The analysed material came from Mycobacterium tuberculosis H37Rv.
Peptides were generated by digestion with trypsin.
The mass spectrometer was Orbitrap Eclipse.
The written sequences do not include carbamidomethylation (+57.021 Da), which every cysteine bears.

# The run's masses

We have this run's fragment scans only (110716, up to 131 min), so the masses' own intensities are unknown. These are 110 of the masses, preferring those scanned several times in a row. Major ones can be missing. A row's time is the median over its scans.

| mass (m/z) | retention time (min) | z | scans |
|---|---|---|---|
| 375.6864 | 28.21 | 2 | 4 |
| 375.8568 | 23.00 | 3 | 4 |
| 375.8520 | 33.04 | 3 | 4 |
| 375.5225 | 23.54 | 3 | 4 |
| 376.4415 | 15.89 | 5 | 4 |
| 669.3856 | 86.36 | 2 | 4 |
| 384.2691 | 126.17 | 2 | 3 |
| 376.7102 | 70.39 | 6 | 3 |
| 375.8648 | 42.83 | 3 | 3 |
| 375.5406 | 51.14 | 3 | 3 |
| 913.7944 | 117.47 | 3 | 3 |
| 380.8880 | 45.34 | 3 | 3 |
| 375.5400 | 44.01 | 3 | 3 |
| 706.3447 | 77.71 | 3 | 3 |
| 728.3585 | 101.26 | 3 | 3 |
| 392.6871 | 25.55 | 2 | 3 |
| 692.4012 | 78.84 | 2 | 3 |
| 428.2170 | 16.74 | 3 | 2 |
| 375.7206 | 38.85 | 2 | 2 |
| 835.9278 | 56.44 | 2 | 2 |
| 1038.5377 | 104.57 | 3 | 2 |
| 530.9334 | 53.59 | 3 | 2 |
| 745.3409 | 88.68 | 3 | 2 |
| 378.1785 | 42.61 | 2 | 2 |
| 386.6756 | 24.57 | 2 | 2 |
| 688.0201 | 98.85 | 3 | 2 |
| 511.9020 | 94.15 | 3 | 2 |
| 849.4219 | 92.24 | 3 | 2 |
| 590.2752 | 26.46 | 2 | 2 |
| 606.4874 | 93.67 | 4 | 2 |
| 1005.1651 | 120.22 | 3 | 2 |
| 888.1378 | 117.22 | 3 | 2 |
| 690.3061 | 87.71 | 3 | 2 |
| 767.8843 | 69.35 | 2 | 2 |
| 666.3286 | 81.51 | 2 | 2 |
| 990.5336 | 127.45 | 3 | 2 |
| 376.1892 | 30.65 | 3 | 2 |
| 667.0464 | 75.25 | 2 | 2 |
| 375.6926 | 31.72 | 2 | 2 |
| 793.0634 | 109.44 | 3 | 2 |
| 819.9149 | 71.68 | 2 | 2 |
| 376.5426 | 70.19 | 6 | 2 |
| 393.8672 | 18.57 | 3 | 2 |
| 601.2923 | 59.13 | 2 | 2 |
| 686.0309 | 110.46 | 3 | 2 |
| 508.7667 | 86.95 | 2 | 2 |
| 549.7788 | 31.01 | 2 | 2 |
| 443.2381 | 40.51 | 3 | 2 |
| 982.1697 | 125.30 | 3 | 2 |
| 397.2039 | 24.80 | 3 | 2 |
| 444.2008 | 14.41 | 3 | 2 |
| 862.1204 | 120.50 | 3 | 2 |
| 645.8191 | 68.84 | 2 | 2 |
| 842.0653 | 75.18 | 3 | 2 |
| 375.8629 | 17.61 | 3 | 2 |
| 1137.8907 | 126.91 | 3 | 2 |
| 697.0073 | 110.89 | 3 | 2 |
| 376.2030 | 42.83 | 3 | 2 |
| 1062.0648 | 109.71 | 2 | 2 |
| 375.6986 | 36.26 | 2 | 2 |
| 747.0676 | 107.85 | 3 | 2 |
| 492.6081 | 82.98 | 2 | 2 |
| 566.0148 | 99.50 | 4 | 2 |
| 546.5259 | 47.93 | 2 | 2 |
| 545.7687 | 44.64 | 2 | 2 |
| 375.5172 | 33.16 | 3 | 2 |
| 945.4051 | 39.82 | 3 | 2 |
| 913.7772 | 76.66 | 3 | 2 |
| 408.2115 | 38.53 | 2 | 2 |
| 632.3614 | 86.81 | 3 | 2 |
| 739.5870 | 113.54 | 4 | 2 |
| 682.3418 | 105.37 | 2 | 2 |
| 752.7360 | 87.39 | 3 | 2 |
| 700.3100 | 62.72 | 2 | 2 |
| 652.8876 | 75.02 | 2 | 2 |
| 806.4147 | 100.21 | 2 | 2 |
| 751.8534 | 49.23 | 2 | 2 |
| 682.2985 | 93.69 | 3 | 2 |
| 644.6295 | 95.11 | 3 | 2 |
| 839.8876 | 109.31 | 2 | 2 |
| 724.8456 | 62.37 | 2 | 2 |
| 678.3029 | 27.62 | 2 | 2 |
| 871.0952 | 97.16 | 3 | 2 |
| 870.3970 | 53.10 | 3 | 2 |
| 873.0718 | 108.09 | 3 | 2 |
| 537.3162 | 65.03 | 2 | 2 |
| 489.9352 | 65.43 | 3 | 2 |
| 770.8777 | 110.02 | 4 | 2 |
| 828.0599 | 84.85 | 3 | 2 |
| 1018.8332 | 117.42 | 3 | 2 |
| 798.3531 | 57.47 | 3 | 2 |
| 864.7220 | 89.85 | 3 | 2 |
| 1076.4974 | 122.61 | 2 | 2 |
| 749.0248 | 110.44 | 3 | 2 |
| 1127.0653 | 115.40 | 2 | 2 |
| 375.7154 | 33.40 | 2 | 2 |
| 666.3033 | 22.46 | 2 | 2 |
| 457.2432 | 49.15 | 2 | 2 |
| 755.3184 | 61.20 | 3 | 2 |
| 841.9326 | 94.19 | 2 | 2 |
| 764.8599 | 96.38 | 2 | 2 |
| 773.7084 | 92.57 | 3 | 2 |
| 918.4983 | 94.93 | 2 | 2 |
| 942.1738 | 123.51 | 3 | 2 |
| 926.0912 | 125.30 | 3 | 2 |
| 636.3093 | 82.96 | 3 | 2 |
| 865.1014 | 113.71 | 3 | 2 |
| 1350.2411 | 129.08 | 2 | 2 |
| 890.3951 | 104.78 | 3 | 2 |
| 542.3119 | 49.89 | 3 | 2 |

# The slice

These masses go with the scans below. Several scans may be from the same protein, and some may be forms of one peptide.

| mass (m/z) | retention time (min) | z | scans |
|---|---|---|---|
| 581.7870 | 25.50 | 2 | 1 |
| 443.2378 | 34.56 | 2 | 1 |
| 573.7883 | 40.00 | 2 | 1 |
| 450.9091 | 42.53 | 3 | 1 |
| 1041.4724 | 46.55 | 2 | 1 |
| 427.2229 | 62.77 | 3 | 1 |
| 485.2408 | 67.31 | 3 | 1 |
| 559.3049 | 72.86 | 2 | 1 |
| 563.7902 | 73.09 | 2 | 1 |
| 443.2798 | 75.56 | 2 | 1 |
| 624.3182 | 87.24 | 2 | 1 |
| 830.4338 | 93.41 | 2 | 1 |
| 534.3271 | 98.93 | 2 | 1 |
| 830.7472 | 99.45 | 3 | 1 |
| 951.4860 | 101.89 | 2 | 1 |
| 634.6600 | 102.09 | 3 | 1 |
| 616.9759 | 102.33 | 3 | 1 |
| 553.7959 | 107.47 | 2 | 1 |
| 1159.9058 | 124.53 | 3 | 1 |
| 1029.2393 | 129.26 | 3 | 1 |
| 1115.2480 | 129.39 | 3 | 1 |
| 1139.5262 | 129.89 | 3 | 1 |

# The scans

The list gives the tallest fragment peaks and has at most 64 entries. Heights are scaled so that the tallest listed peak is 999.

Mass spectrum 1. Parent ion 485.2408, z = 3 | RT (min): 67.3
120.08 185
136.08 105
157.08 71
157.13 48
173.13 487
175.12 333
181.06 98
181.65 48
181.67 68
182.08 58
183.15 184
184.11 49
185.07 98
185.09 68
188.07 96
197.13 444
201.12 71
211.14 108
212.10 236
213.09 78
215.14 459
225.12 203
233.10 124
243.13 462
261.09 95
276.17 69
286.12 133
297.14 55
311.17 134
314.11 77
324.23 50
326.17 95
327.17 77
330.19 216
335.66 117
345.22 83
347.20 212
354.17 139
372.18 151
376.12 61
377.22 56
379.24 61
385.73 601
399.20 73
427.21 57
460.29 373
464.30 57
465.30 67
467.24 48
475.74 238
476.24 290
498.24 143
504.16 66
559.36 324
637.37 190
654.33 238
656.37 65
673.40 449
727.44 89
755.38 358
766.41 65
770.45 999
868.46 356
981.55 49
Peptide call: MEDPILTGVAHDR
Match probability: 99%
Source protein: Aspartokinase (ask, P9WPX3)
Fragment ions: 175.12 y1; 427.21 y3; 498.24 y4; 654.33 y6; 755.38 y7; 868.46 y8; 981.55 y9; 261.09 b2; 376.12 b3; 233.10 a2
Likely also present: SIPNVLATR (2+), giving 201.12 b2; 276.17 y2; 347.20 y3; 460.29 y4; 559.36 y5; 673.40 y6; 770.45 y7

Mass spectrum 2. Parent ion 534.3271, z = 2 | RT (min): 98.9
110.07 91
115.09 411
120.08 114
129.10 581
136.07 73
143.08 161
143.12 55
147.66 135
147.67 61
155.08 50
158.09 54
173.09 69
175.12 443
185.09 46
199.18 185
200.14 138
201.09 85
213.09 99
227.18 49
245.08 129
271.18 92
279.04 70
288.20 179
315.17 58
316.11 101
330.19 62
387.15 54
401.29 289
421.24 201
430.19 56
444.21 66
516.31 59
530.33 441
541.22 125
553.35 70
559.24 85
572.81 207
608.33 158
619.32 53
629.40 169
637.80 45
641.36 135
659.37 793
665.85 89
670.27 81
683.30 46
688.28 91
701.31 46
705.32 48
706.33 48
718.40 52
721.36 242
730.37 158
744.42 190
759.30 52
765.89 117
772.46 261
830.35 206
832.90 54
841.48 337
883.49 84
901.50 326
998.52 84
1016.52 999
Peptide call: none found
Part of the spectrum fits: AAEDAKDEIEELLR (3+), giving 143.08 b2; 175.12 y1; 288.20 y2; 387.15 b4; 401.29 y3; 530.33 y4; 659.37 y5; 701.31 b7; 772.46 y6; 830.35 b8; 901.50 y7; 1016.52 y8

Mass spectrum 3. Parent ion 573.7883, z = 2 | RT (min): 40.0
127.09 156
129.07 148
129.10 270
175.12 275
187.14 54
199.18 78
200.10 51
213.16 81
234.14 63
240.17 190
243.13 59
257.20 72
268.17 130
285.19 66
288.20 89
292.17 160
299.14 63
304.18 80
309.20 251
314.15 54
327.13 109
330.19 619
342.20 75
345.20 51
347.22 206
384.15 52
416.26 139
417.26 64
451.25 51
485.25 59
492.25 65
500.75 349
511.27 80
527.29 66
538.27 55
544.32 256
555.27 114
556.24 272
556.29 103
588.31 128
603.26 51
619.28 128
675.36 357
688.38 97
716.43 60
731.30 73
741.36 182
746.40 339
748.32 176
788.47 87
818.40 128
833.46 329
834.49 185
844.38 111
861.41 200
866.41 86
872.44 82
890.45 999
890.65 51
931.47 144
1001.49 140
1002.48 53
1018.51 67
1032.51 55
Peptide call: GAQGSAMQQLR
Match probability: 99%
Source protein: Conserved alanine and glycine and valine rich protein (Rv2696c, I6XF31)
Fragment ions: 175.12 y1; 288.20 y2; 416.26 y3; 544.32 y4; 675.36 y5; 746.40 y6; 890.45 y8; 1018.51 y9; 129.07 b2; 314.15 b4; 527.29 y4-NH3; 872.44 y8-H2O; 1001.49 y9-NH3; 500.75 y9-H2O^2+; 384.15 b5-NH3

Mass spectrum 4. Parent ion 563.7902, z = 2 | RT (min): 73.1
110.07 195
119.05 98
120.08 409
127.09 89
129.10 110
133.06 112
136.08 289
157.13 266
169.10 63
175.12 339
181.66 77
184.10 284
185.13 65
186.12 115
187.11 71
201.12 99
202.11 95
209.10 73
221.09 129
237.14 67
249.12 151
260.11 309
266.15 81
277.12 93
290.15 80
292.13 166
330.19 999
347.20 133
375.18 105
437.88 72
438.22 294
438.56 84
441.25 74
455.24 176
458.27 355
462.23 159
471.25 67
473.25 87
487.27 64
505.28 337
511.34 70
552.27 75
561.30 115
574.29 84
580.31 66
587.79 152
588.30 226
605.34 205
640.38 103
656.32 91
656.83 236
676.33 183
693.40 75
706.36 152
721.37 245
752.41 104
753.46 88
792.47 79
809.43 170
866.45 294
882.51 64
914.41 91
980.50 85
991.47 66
Peptide call: YGALFAVNDR picked at isotope +1
Match probability: 80%
Source protein: Thiamine-phosphate synthase (thiE, P9WG75), if the peptide is right
Fragment ions: 175.12 y1; 574.29 y5; 721.37 y6; 221.09 b2; 292.13 b3; 120.08 Imm-F; 136.08 Imm-Y

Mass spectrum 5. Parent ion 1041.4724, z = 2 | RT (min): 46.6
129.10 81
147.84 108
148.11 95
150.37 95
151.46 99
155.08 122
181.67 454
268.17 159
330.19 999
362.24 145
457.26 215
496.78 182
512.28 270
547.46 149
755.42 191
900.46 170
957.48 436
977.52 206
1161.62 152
Peptide call: ATISNCSNNYGPYQHVEK
Match probability: 60%
Source protein: dTDP-glucose 4,6-dehydratase (rmlB, P9WN65), if the peptide is right
Fragment ions: 512.28 y4; 900.46 y7; 957.48 y8; 129.10 y1-H2O; 155.08 b2-H2O; 268.17 b3-H2O

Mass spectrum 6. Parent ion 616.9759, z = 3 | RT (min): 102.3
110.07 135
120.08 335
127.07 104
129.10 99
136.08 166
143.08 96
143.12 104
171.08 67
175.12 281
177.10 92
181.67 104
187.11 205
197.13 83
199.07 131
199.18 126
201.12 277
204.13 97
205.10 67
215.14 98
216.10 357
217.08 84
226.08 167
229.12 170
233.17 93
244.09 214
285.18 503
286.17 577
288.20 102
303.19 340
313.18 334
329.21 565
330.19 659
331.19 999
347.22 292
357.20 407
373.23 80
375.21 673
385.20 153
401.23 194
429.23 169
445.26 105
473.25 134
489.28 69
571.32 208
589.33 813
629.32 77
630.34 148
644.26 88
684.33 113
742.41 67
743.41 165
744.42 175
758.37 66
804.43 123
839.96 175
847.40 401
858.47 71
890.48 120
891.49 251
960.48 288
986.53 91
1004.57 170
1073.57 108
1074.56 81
Peptide call: NEIGFSQLLYDDHIGK
Match probability: 90%
Source protein: Aspartokinase (ask, P9WPX3)
Fragment ions: 204.13 y2; 684.33 y6; 847.40 y7; 960.48 y8; 1073.57 y9; 244.09 b2; 129.10 y1-H2O; 187.11 y2-NH3; 226.08 b2-H2O; 216.10 a2; 110.07 Imm-H; 120.08 Imm-F; 136.08 Imm-Y

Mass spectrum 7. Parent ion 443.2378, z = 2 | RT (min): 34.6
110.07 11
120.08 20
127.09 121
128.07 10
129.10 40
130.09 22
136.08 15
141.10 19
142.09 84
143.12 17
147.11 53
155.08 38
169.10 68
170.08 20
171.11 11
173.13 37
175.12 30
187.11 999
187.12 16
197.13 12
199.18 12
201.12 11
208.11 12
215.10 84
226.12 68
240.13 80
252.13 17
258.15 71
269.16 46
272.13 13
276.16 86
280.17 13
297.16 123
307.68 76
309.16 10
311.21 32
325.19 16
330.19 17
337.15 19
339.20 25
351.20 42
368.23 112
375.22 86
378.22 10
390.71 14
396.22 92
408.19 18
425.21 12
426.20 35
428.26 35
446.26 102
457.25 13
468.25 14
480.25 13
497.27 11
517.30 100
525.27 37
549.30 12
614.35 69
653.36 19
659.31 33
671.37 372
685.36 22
Peptide call: DVGPAAVEK
Match probability: 99%
Source protein: Aspartokinase (ask, P9WPX3)
Fragment ions: 147.11 y1; 276.16 y2; 375.22 y3; 446.26 y4; 517.30 y5; 614.35 y6; 307.68 y6^2+; 671.37 y7; 215.10 b2; 272.13 b3; 129.10 y1-H2O; 130.09 y1-NH3; 258.15 y2-H2O; 653.36 y7-H2O; 187.11 a2; 127.09 int. GP-CO; 141.10 int. PA-CO; 143.12 int. AV-CO; 155.08 int. GP; 169.10 int. PA; 171.11 int. AV; 226.12 int. GPA; 240.13 int. PAA; 297.16 int. GPAA; 325.19 int. VGPA; 339.20 int. PAAV; 468.25 int. PAAVE

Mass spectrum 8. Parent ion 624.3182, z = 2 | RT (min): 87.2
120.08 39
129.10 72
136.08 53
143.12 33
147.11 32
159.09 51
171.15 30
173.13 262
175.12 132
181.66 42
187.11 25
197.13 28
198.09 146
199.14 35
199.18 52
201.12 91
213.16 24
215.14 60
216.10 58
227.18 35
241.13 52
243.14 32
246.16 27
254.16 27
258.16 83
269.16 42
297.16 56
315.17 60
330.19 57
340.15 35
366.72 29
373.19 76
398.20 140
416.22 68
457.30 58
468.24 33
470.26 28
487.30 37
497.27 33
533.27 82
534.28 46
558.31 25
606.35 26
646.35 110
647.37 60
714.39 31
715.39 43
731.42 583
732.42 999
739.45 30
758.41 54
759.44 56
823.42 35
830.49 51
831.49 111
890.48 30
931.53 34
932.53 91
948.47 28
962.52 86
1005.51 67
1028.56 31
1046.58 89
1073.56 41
Peptide call: ELDMLLTAGER
Match probability: 90%
Source protein: Aspartokinase (ask, P9WPX3)
Fragment ions: 175.12 y1; 533.27 y5; 646.35 y6; 759.44 y7; 890.48 y8; 1005.51 y9; 243.14 b2; 315.17 y6-NH3^2+; 340.15 b3-H2O; 215.14 a2
Likely also present: SLNTVPFQIAR (2+), giving 201.12 b2; 246.16 y2; 416.22 b4; 487.30 y4; 731.42 y6; 830.49 y7

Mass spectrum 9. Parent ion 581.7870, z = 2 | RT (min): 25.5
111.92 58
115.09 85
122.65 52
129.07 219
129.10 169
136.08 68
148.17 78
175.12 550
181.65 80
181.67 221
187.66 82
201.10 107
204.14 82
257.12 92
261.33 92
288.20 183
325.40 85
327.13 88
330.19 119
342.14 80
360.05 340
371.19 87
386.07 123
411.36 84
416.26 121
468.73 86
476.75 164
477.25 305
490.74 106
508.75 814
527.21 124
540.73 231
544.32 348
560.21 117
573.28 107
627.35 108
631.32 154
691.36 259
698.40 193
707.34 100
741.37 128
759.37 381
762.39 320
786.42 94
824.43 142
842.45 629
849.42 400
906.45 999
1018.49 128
Relative to scan 3, the neutral mass is about 16.00 Da heavier. Shared peaks include that scan's b2, y1, y2, y3 and y4. Moved by the same mass: scan 3's y5 to 691.36, y6 to 762.39, y8 to 906.45.
Peptide call: GAQGSAM[+15.9949]QQLR
Match probability: 99%
Source protein: Conserved alanine and glycine and valine rich protein (Rv2696c, I6XF31)
Fragment ions: 175.12 y1; 288.20 y2; 416.26 y3; 544.32 y4; 691.36 y5; 762.39 y6; 849.42 y7; 906.45 y8; 129.07 b2; 257.12 b3; 698.40 y6-CH4SO; 842.45 y8-CH4SO; 508.75 y9-H2O^2+

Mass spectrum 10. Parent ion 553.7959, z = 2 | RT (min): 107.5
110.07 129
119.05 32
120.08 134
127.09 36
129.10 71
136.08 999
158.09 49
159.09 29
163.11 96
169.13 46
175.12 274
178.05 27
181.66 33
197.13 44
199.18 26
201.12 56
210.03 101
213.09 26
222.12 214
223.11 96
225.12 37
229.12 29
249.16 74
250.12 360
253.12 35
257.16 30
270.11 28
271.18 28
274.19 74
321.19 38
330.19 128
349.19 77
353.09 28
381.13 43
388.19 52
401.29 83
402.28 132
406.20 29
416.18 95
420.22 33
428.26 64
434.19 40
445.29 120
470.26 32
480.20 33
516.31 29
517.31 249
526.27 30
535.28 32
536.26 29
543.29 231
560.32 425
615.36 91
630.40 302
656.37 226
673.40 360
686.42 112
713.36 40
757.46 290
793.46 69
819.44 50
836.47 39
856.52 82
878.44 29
Peptide call: no confident match

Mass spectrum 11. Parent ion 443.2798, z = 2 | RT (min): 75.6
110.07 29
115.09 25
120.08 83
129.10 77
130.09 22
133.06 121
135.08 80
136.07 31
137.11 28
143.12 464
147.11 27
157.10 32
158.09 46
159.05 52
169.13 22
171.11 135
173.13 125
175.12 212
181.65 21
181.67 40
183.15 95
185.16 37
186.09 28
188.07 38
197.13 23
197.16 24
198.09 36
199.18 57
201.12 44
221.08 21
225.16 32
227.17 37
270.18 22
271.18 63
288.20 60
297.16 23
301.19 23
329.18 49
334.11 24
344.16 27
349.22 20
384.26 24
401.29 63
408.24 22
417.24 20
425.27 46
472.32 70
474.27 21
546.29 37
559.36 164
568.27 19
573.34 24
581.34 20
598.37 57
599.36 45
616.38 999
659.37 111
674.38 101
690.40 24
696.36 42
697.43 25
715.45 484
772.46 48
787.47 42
Peptide call: GLVGSALLR
Match probability: 99%
Source protein: GDP-L-fucose synthase (epiA, P71791)
Fragment ions: 175.12 y1; 288.20 y2; 401.29 y3; 472.32 y4; 559.36 y5; 616.38 y6; 715.45 y7; 171.11 b2; 270.18 b3; 158.09 y1-NH3; 271.18 y2-NH3; 384.26 y3-NH3; 697.43 y7-H2O; 349.22 y7-H2O^2+; 143.12 a2; 129.10 int. VG-CO; 157.10 int. VG; 199.18 int. LL-CO; 227.17 int. LL; 329.18 int. GSAL

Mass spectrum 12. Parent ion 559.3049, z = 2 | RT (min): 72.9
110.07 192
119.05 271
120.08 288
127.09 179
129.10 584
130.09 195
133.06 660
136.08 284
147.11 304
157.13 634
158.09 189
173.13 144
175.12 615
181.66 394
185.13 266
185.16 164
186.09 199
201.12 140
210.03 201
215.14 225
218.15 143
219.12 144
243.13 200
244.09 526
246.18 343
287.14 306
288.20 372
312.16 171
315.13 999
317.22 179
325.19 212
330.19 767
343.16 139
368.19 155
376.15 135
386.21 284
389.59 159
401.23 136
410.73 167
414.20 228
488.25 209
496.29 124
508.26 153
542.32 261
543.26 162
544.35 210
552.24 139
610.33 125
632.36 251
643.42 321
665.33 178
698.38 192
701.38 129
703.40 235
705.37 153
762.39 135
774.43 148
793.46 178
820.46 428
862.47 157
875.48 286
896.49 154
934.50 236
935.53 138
Peptide call: no confident match

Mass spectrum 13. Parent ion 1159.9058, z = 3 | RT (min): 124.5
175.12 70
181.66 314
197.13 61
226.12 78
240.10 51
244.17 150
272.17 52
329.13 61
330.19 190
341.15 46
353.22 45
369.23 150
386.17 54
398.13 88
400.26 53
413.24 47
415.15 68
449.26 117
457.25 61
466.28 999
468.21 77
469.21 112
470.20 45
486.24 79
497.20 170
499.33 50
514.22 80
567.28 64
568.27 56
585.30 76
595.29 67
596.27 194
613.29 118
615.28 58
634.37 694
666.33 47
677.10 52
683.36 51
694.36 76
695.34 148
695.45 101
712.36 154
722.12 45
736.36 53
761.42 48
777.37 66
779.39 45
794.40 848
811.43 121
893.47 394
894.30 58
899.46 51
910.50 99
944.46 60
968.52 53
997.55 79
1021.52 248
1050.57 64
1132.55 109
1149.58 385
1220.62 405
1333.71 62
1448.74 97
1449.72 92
Peptide call: QGNDVVVVVSAMGDTTDDLLDLAQQVCPAPPPR
Match probability: 99%
Source protein: Aspartokinase (ask, P9WPX3)
Fragment ions: 175.12 y1; 272.17 y2; 369.23 y3; 466.28 y4; 634.37 y6; 794.40 y7; 893.47 y8; 1021.52 y9; 1149.58 y10; 1220.62 y11; 1333.71 y12; 1448.74 y13; 415.15 b4; 514.22 b5; 613.29 b6; 712.36 b7; 811.43 b8; 910.50 b9; 997.55 b10; 449.26 y4-NH3; 777.37 y7-NH3; 1132.55 y10-NH3; 944.46 y17-NH3^2+; 398.13 b4-NH3; 497.20 b5-NH3; 595.29 b6-H2O; 596.27 b6-NH3; 694.36 b7-H2O; 695.34 b7-NH3; 1050.57 b11-H2O; 486.24 a5; 329.13 int. CPA; 386.17 int. GNDV; 413.24 int. DVVV

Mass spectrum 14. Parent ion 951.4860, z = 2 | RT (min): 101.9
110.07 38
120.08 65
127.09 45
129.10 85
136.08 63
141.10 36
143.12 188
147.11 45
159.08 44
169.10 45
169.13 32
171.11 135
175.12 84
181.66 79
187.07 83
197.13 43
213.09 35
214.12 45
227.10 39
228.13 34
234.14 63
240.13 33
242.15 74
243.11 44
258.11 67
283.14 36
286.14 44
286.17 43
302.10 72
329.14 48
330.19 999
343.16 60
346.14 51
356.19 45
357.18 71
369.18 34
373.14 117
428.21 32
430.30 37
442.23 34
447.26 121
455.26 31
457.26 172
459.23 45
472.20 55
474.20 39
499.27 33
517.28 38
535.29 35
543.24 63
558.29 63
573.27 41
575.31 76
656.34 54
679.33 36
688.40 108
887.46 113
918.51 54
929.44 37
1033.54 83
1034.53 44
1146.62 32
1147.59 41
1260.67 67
Peptide call: AVADADVNIDMVLQNVSK
Match probability: 99%
Source protein: Aspartokinase (ask, P9WPX3)
Fragment ions: 147.11 y1; 234.14 y2; 447.26 y4; 575.31 y5; 688.40 y6; 918.51 y8; 1033.54 y9; 517.28 y9^2+; 1146.62 y10; 1260.67 y11; 171.11 b2; 242.15 b3; 357.18 b4; 428.21 b5; 543.24 b6; 129.10 y1-H2O; 558.29 y5-NH3; 143.12 a2; 258.11 int. ADA; 286.14 int. VAD; 302.10 int. DAD; 329.14 int. DVN; 343.16 int. NID; 346.14 int. DMV; 356.19 int. LQN; 373.14 int. ADAD; 442.23 int. DVNI; 455.26 int. VLQN; 459.23 int. IDMV; 474.20 int. NIDM

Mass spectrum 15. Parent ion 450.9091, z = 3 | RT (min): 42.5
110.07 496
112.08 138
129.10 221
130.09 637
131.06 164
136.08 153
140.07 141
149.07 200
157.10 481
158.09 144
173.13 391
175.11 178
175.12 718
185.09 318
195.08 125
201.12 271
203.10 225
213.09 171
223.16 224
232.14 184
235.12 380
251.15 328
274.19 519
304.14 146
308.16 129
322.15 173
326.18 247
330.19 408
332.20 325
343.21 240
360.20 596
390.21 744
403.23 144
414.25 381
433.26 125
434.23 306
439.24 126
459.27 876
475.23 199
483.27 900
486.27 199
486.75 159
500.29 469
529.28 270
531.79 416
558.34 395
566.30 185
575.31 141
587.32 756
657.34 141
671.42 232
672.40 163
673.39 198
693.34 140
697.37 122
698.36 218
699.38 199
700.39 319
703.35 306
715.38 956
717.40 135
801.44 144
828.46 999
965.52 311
Peptide call: QTLAHTGIDAPAR
Match probability: 90%
Source protein: Uncharacterized protein Rv1276c (Rv1276c, P9WGF9)
Fragment ions: 175.12 y1; 343.21 y3; 414.25 y4; 529.28 y5; 699.38 y7; 158.09 y1-NH3; 213.09 b2-NH3; 326.18 b3-NH3; 110.07 Imm-H
Likely also present: TTSPHLQSPVER (3+), giving 203.10 b2; 403.23 y3; 500.29 y4; 587.32 y5; 715.38 y6; 828.46 y7; 965.52 y8

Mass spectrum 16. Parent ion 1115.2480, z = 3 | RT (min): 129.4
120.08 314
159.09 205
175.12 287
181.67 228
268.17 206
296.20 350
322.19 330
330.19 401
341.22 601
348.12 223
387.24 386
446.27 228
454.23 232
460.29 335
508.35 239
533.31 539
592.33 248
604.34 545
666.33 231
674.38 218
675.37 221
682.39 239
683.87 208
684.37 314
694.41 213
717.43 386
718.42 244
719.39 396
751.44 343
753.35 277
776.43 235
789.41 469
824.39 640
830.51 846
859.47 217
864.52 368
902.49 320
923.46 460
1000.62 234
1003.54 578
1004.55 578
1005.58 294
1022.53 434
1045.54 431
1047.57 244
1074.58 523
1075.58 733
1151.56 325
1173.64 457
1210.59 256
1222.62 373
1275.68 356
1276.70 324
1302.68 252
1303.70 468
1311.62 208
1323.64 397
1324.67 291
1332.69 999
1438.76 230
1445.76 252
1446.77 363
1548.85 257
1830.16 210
Peptide call: VPVVLDAGIGTASDAALAM[+15.9949]ELGCDAVLLASAVTR picked at isotope +1
Match probability: 90%
Source protein: Thiazole synthase (thiG, P9WG73)
Fragment ions: 175.12 y1; 446.27 y4; 533.31 y5; 604.34 y6; 717.43 y7; 830.51 y8; 1000.62 y10; 1275.68 y12; 1332.69 y13; 1445.76 y14; 296.20 b3; 508.35 b5; 694.41 b7; 751.44 b8; 864.52 b9; 348.12 int. AM[+15.9949]E; 1446.77 y14 13C

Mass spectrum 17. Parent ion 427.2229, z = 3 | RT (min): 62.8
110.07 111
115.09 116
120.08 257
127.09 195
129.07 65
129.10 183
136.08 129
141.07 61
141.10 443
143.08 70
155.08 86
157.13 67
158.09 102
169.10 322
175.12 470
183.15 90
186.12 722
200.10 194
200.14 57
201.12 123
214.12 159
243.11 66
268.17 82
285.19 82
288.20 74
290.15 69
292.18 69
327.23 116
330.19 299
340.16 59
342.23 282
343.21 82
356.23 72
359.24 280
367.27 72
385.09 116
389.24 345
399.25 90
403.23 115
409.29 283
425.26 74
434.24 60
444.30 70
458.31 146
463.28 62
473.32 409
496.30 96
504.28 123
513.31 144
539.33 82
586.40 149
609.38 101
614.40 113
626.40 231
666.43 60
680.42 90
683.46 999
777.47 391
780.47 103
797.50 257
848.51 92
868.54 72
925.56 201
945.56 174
Peptide call: no confident match

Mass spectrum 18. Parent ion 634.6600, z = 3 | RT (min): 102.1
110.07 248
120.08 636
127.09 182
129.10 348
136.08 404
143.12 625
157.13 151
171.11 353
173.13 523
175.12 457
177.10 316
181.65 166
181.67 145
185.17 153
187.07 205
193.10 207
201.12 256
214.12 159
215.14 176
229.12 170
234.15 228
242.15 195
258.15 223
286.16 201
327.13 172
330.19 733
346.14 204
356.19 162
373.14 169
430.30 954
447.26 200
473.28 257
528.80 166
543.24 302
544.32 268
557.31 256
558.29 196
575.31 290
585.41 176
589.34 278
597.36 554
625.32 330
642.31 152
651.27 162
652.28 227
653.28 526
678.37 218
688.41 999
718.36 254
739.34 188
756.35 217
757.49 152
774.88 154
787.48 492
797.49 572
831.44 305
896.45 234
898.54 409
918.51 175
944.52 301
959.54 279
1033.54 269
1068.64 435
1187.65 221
Same neutral mass as scan 14, in a different charge state and at about the same time. Shared peaks include scan 14's b3, b6, y2, y4, y5, y6, y8 and y9.
Peptide call: AVADADVNIDMVLQNVSK
Match probability: 99%
Source protein: Aspartokinase (ask, P9WPX3)
Fragment ions: 234.15 y2; 447.26 y4; 575.31 y5; 688.41 y6; 787.48 y7; 918.51 y8; 1033.54 y9; 171.11 b2; 242.15 b3; 543.24 b6; 642.31 b7; 756.35 b8; 129.10 y1-H2O; 557.31 y5-H2O; 558.29 y5-NH3; 143.12 a2; 346.14 int. DMV; 356.19 int. LQN; 373.14 int. ADAD

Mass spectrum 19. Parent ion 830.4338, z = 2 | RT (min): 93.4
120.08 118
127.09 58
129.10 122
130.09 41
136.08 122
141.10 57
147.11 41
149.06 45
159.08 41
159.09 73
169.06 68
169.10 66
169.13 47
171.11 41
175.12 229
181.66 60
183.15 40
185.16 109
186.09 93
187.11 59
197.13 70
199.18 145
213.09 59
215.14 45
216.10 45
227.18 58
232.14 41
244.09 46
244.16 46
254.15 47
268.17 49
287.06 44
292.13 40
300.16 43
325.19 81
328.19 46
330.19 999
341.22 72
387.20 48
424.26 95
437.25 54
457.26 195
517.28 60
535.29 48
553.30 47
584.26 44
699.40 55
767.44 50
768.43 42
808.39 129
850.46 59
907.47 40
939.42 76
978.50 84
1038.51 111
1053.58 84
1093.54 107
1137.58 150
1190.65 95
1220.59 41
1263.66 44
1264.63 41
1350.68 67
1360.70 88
Peptide call: ANLPAVDAVLCSTATR picked at isotope +1
Match probability: 99%
Source protein: Uncharacterized protein Rv1276c (Rv1276c, P9WGF9)
Fragment ions: 175.12 y1; 535.29 y5; 808.39 y7; 907.47 y8; 978.50 y9; 1093.54 y10; 1263.66 y12; 1360.70 y13; 186.09 b2; 517.28 y5-H2O; 169.06 b2-NH3

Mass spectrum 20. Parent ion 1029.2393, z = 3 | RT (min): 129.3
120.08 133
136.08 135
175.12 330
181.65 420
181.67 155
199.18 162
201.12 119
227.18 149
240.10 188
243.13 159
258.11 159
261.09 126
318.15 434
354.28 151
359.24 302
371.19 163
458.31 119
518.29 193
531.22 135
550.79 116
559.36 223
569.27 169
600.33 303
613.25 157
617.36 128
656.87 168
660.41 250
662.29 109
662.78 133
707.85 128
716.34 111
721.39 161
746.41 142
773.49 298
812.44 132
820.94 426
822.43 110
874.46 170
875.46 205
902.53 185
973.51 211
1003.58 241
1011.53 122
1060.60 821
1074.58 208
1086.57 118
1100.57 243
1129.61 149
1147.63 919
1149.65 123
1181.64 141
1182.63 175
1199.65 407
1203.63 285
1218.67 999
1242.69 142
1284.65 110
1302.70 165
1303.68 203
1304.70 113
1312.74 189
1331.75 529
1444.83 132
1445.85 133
Peptide call: LIMGTGGATNLAVLEQALIASGTELTTVAIR picked at isotope +1
Match probability: 99%
Source protein: Thiazole synthase (thiG, P9WG73)
Fragment ions: 175.12 y1; 359.24 y3; 458.31 y4; 559.36 y5; 660.41 y6; 773.49 y7; 902.53 y8; 1003.58 y9; 1060.60 y10; 1147.63 y11; 1218.67 y12; 1331.75 y13; 1444.83 y14; 227.18 b2; 1100.57 b12; 1199.65 b13; 1312.74 b14; 1129.61 y11-H2O; 1011.53 b11-H2O; 1181.64 b13-H2O; 1182.63 b13-NH3; 199.18 a2; 201.12 int. TV; 240.10 int. EQ-H2O; 243.13 int. LE; 258.11 int. EQ; 371.19 int. LEQ; 1445.85 y14 13C

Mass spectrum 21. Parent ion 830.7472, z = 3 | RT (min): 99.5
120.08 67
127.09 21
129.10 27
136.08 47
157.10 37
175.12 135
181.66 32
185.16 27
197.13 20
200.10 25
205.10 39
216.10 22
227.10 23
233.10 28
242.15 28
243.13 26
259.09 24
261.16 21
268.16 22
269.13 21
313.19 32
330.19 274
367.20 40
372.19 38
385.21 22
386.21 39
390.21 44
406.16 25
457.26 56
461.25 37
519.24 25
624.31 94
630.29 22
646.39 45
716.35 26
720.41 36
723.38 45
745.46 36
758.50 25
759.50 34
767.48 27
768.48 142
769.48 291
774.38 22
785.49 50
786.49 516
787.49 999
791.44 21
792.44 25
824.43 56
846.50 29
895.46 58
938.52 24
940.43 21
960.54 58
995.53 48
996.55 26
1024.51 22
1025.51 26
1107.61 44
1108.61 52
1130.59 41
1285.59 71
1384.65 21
Peptide call: AVVALHEAFGLGGDEEATVYAGTGR
Match probability: 99%
Source protein: Aspartokinase (ask, P9WPX3)
Fragment ions: 175.12 y1; 390.21 y4; 461.25 y5; 624.31 y6; 723.38 y7; 824.43 y8; 895.46 y9; 1024.51 y10; 720.41 b7; 791.44 b8; 938.52 b9; 995.53 b10; 1108.61 b11; 120.08 Imm-F; 136.08 Imm-Y; 1025.51 y10 13C

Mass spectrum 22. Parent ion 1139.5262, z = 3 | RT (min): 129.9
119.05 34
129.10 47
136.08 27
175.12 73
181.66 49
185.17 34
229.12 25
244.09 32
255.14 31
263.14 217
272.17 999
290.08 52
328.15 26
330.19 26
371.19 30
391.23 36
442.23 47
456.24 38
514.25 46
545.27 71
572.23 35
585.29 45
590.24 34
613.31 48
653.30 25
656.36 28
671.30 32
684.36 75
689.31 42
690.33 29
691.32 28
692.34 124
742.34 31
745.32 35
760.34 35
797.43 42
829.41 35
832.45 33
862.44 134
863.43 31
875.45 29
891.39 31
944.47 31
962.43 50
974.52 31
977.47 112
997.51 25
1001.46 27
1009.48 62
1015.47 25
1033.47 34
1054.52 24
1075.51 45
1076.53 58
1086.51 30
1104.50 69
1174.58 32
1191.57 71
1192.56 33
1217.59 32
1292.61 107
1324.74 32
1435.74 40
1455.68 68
Peptide call: GGSDTTAVAMAAALGADVCEIYTDVDGIFSADPR
Match probability: 99%
Source protein: Aspartokinase (ask, P9WPX3)
Fragment ions: 175.12 y1; 272.17 y2; 545.27 y5; 692.34 y6; 862.44 y8; 977.47 y9; 1076.53 y10; 1191.57 y11; 1292.61 y12; 1455.68 y13; 1192.56 y22^2+; 590.24 b7; 689.31 b8; 760.34 b9; 891.39 b10; 962.43 b11; 1033.47 b12; 1104.50 b13; 1217.59 b14; 255.14 y2-NH3; 572.23 b7-H2O; 671.30 b8-H2O; 742.34 b9-H2O; 1015.47 b12-H2O; 244.09 int. GAD; 290.08 int. CE; 136.08 Imm-Y

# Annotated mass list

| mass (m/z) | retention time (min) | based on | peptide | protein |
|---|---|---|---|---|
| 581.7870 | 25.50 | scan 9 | GAQGSAM[+15.9949]QQLR | Conserved alanine and glycine and valine rich protein (I6XF31) |
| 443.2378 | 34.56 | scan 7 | DVGPAAVEK | ask |
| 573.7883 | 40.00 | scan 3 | GAQGSAMQQLR | Conserved alanine and glycine and valine rich protein (I6XF31) |
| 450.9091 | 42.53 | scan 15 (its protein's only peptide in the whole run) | QTLAHTGIDAPAR | Rv1276c (rests on one peptide) |
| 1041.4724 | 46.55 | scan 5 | ATISNCSNNYGPYQHVEK (uncertain) | rmlB, if the peptide is right |
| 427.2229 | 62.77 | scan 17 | unknown | - |
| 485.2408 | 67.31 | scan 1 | MEDPILTGVAHDR | ask |
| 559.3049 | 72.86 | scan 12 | unknown | - |
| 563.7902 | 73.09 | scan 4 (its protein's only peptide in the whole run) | YGALFAVNDR picked at isotope +1 (uncertain) | thiE, if the peptide is right (rests on one peptide) |
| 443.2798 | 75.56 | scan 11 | GLVGSALLR | epiA |
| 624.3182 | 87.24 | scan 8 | ELDMLLTAGER | ask |
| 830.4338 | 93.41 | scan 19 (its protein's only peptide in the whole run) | ANLPAVDAVLCSTATR picked at isotope +1 | Rv1276c (rests on one peptide) |
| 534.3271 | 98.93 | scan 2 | unknown | - |
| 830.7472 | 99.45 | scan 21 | AVVALHEAFGLGGDEEATVYAGTGR | ask |
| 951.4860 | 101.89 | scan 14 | AVADADVNIDMVLQNVSK | ask |
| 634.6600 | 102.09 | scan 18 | AVADADVNIDMVLQNVSK | ask |
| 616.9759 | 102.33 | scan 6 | NEIGFSQLLYDDHIGK | ask |
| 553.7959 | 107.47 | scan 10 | unknown | - |
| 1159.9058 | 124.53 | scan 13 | QGNDVVVVVSAMGDTTDDLLDLAQQVCPAPPPR | ask |
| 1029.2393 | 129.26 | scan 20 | LIMGTGGATNLAVLEQALIASGTELTTVAIR picked at isotope +1 | thiG |
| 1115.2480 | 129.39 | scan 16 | VPVVLDAGIGTASDAALAM[+15.9949]ELGCDAVLLASAVTR picked at isotope +1 | thiG |
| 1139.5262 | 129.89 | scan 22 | GGSDTTAVAMAAALGADVCEIYTDVDGIFSADPR | ask |

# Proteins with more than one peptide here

- Scans 1, 6, 7, 8, 13, 14, 18, 21 and 22: 8 peptides of Aspartokinase (ask, P9WPX3). These scans cover residues 32-75, 152-185, 250-262, 285-302, 317-325, 331-346 and 397-421 of its 421 residues.
- Scans 15 and 19: 2 peptides of Uncharacterized protein Rv1276c (Rv1276c, P9WGF9). These scans cover residues 36-51 and 54-66 of its 158 residues.
- Scans 16 and 20: 2 peptides of Thiazole synthase (thiG, P9WG73). These scans cover residues 17-47 and 179-212 of its 252 residues.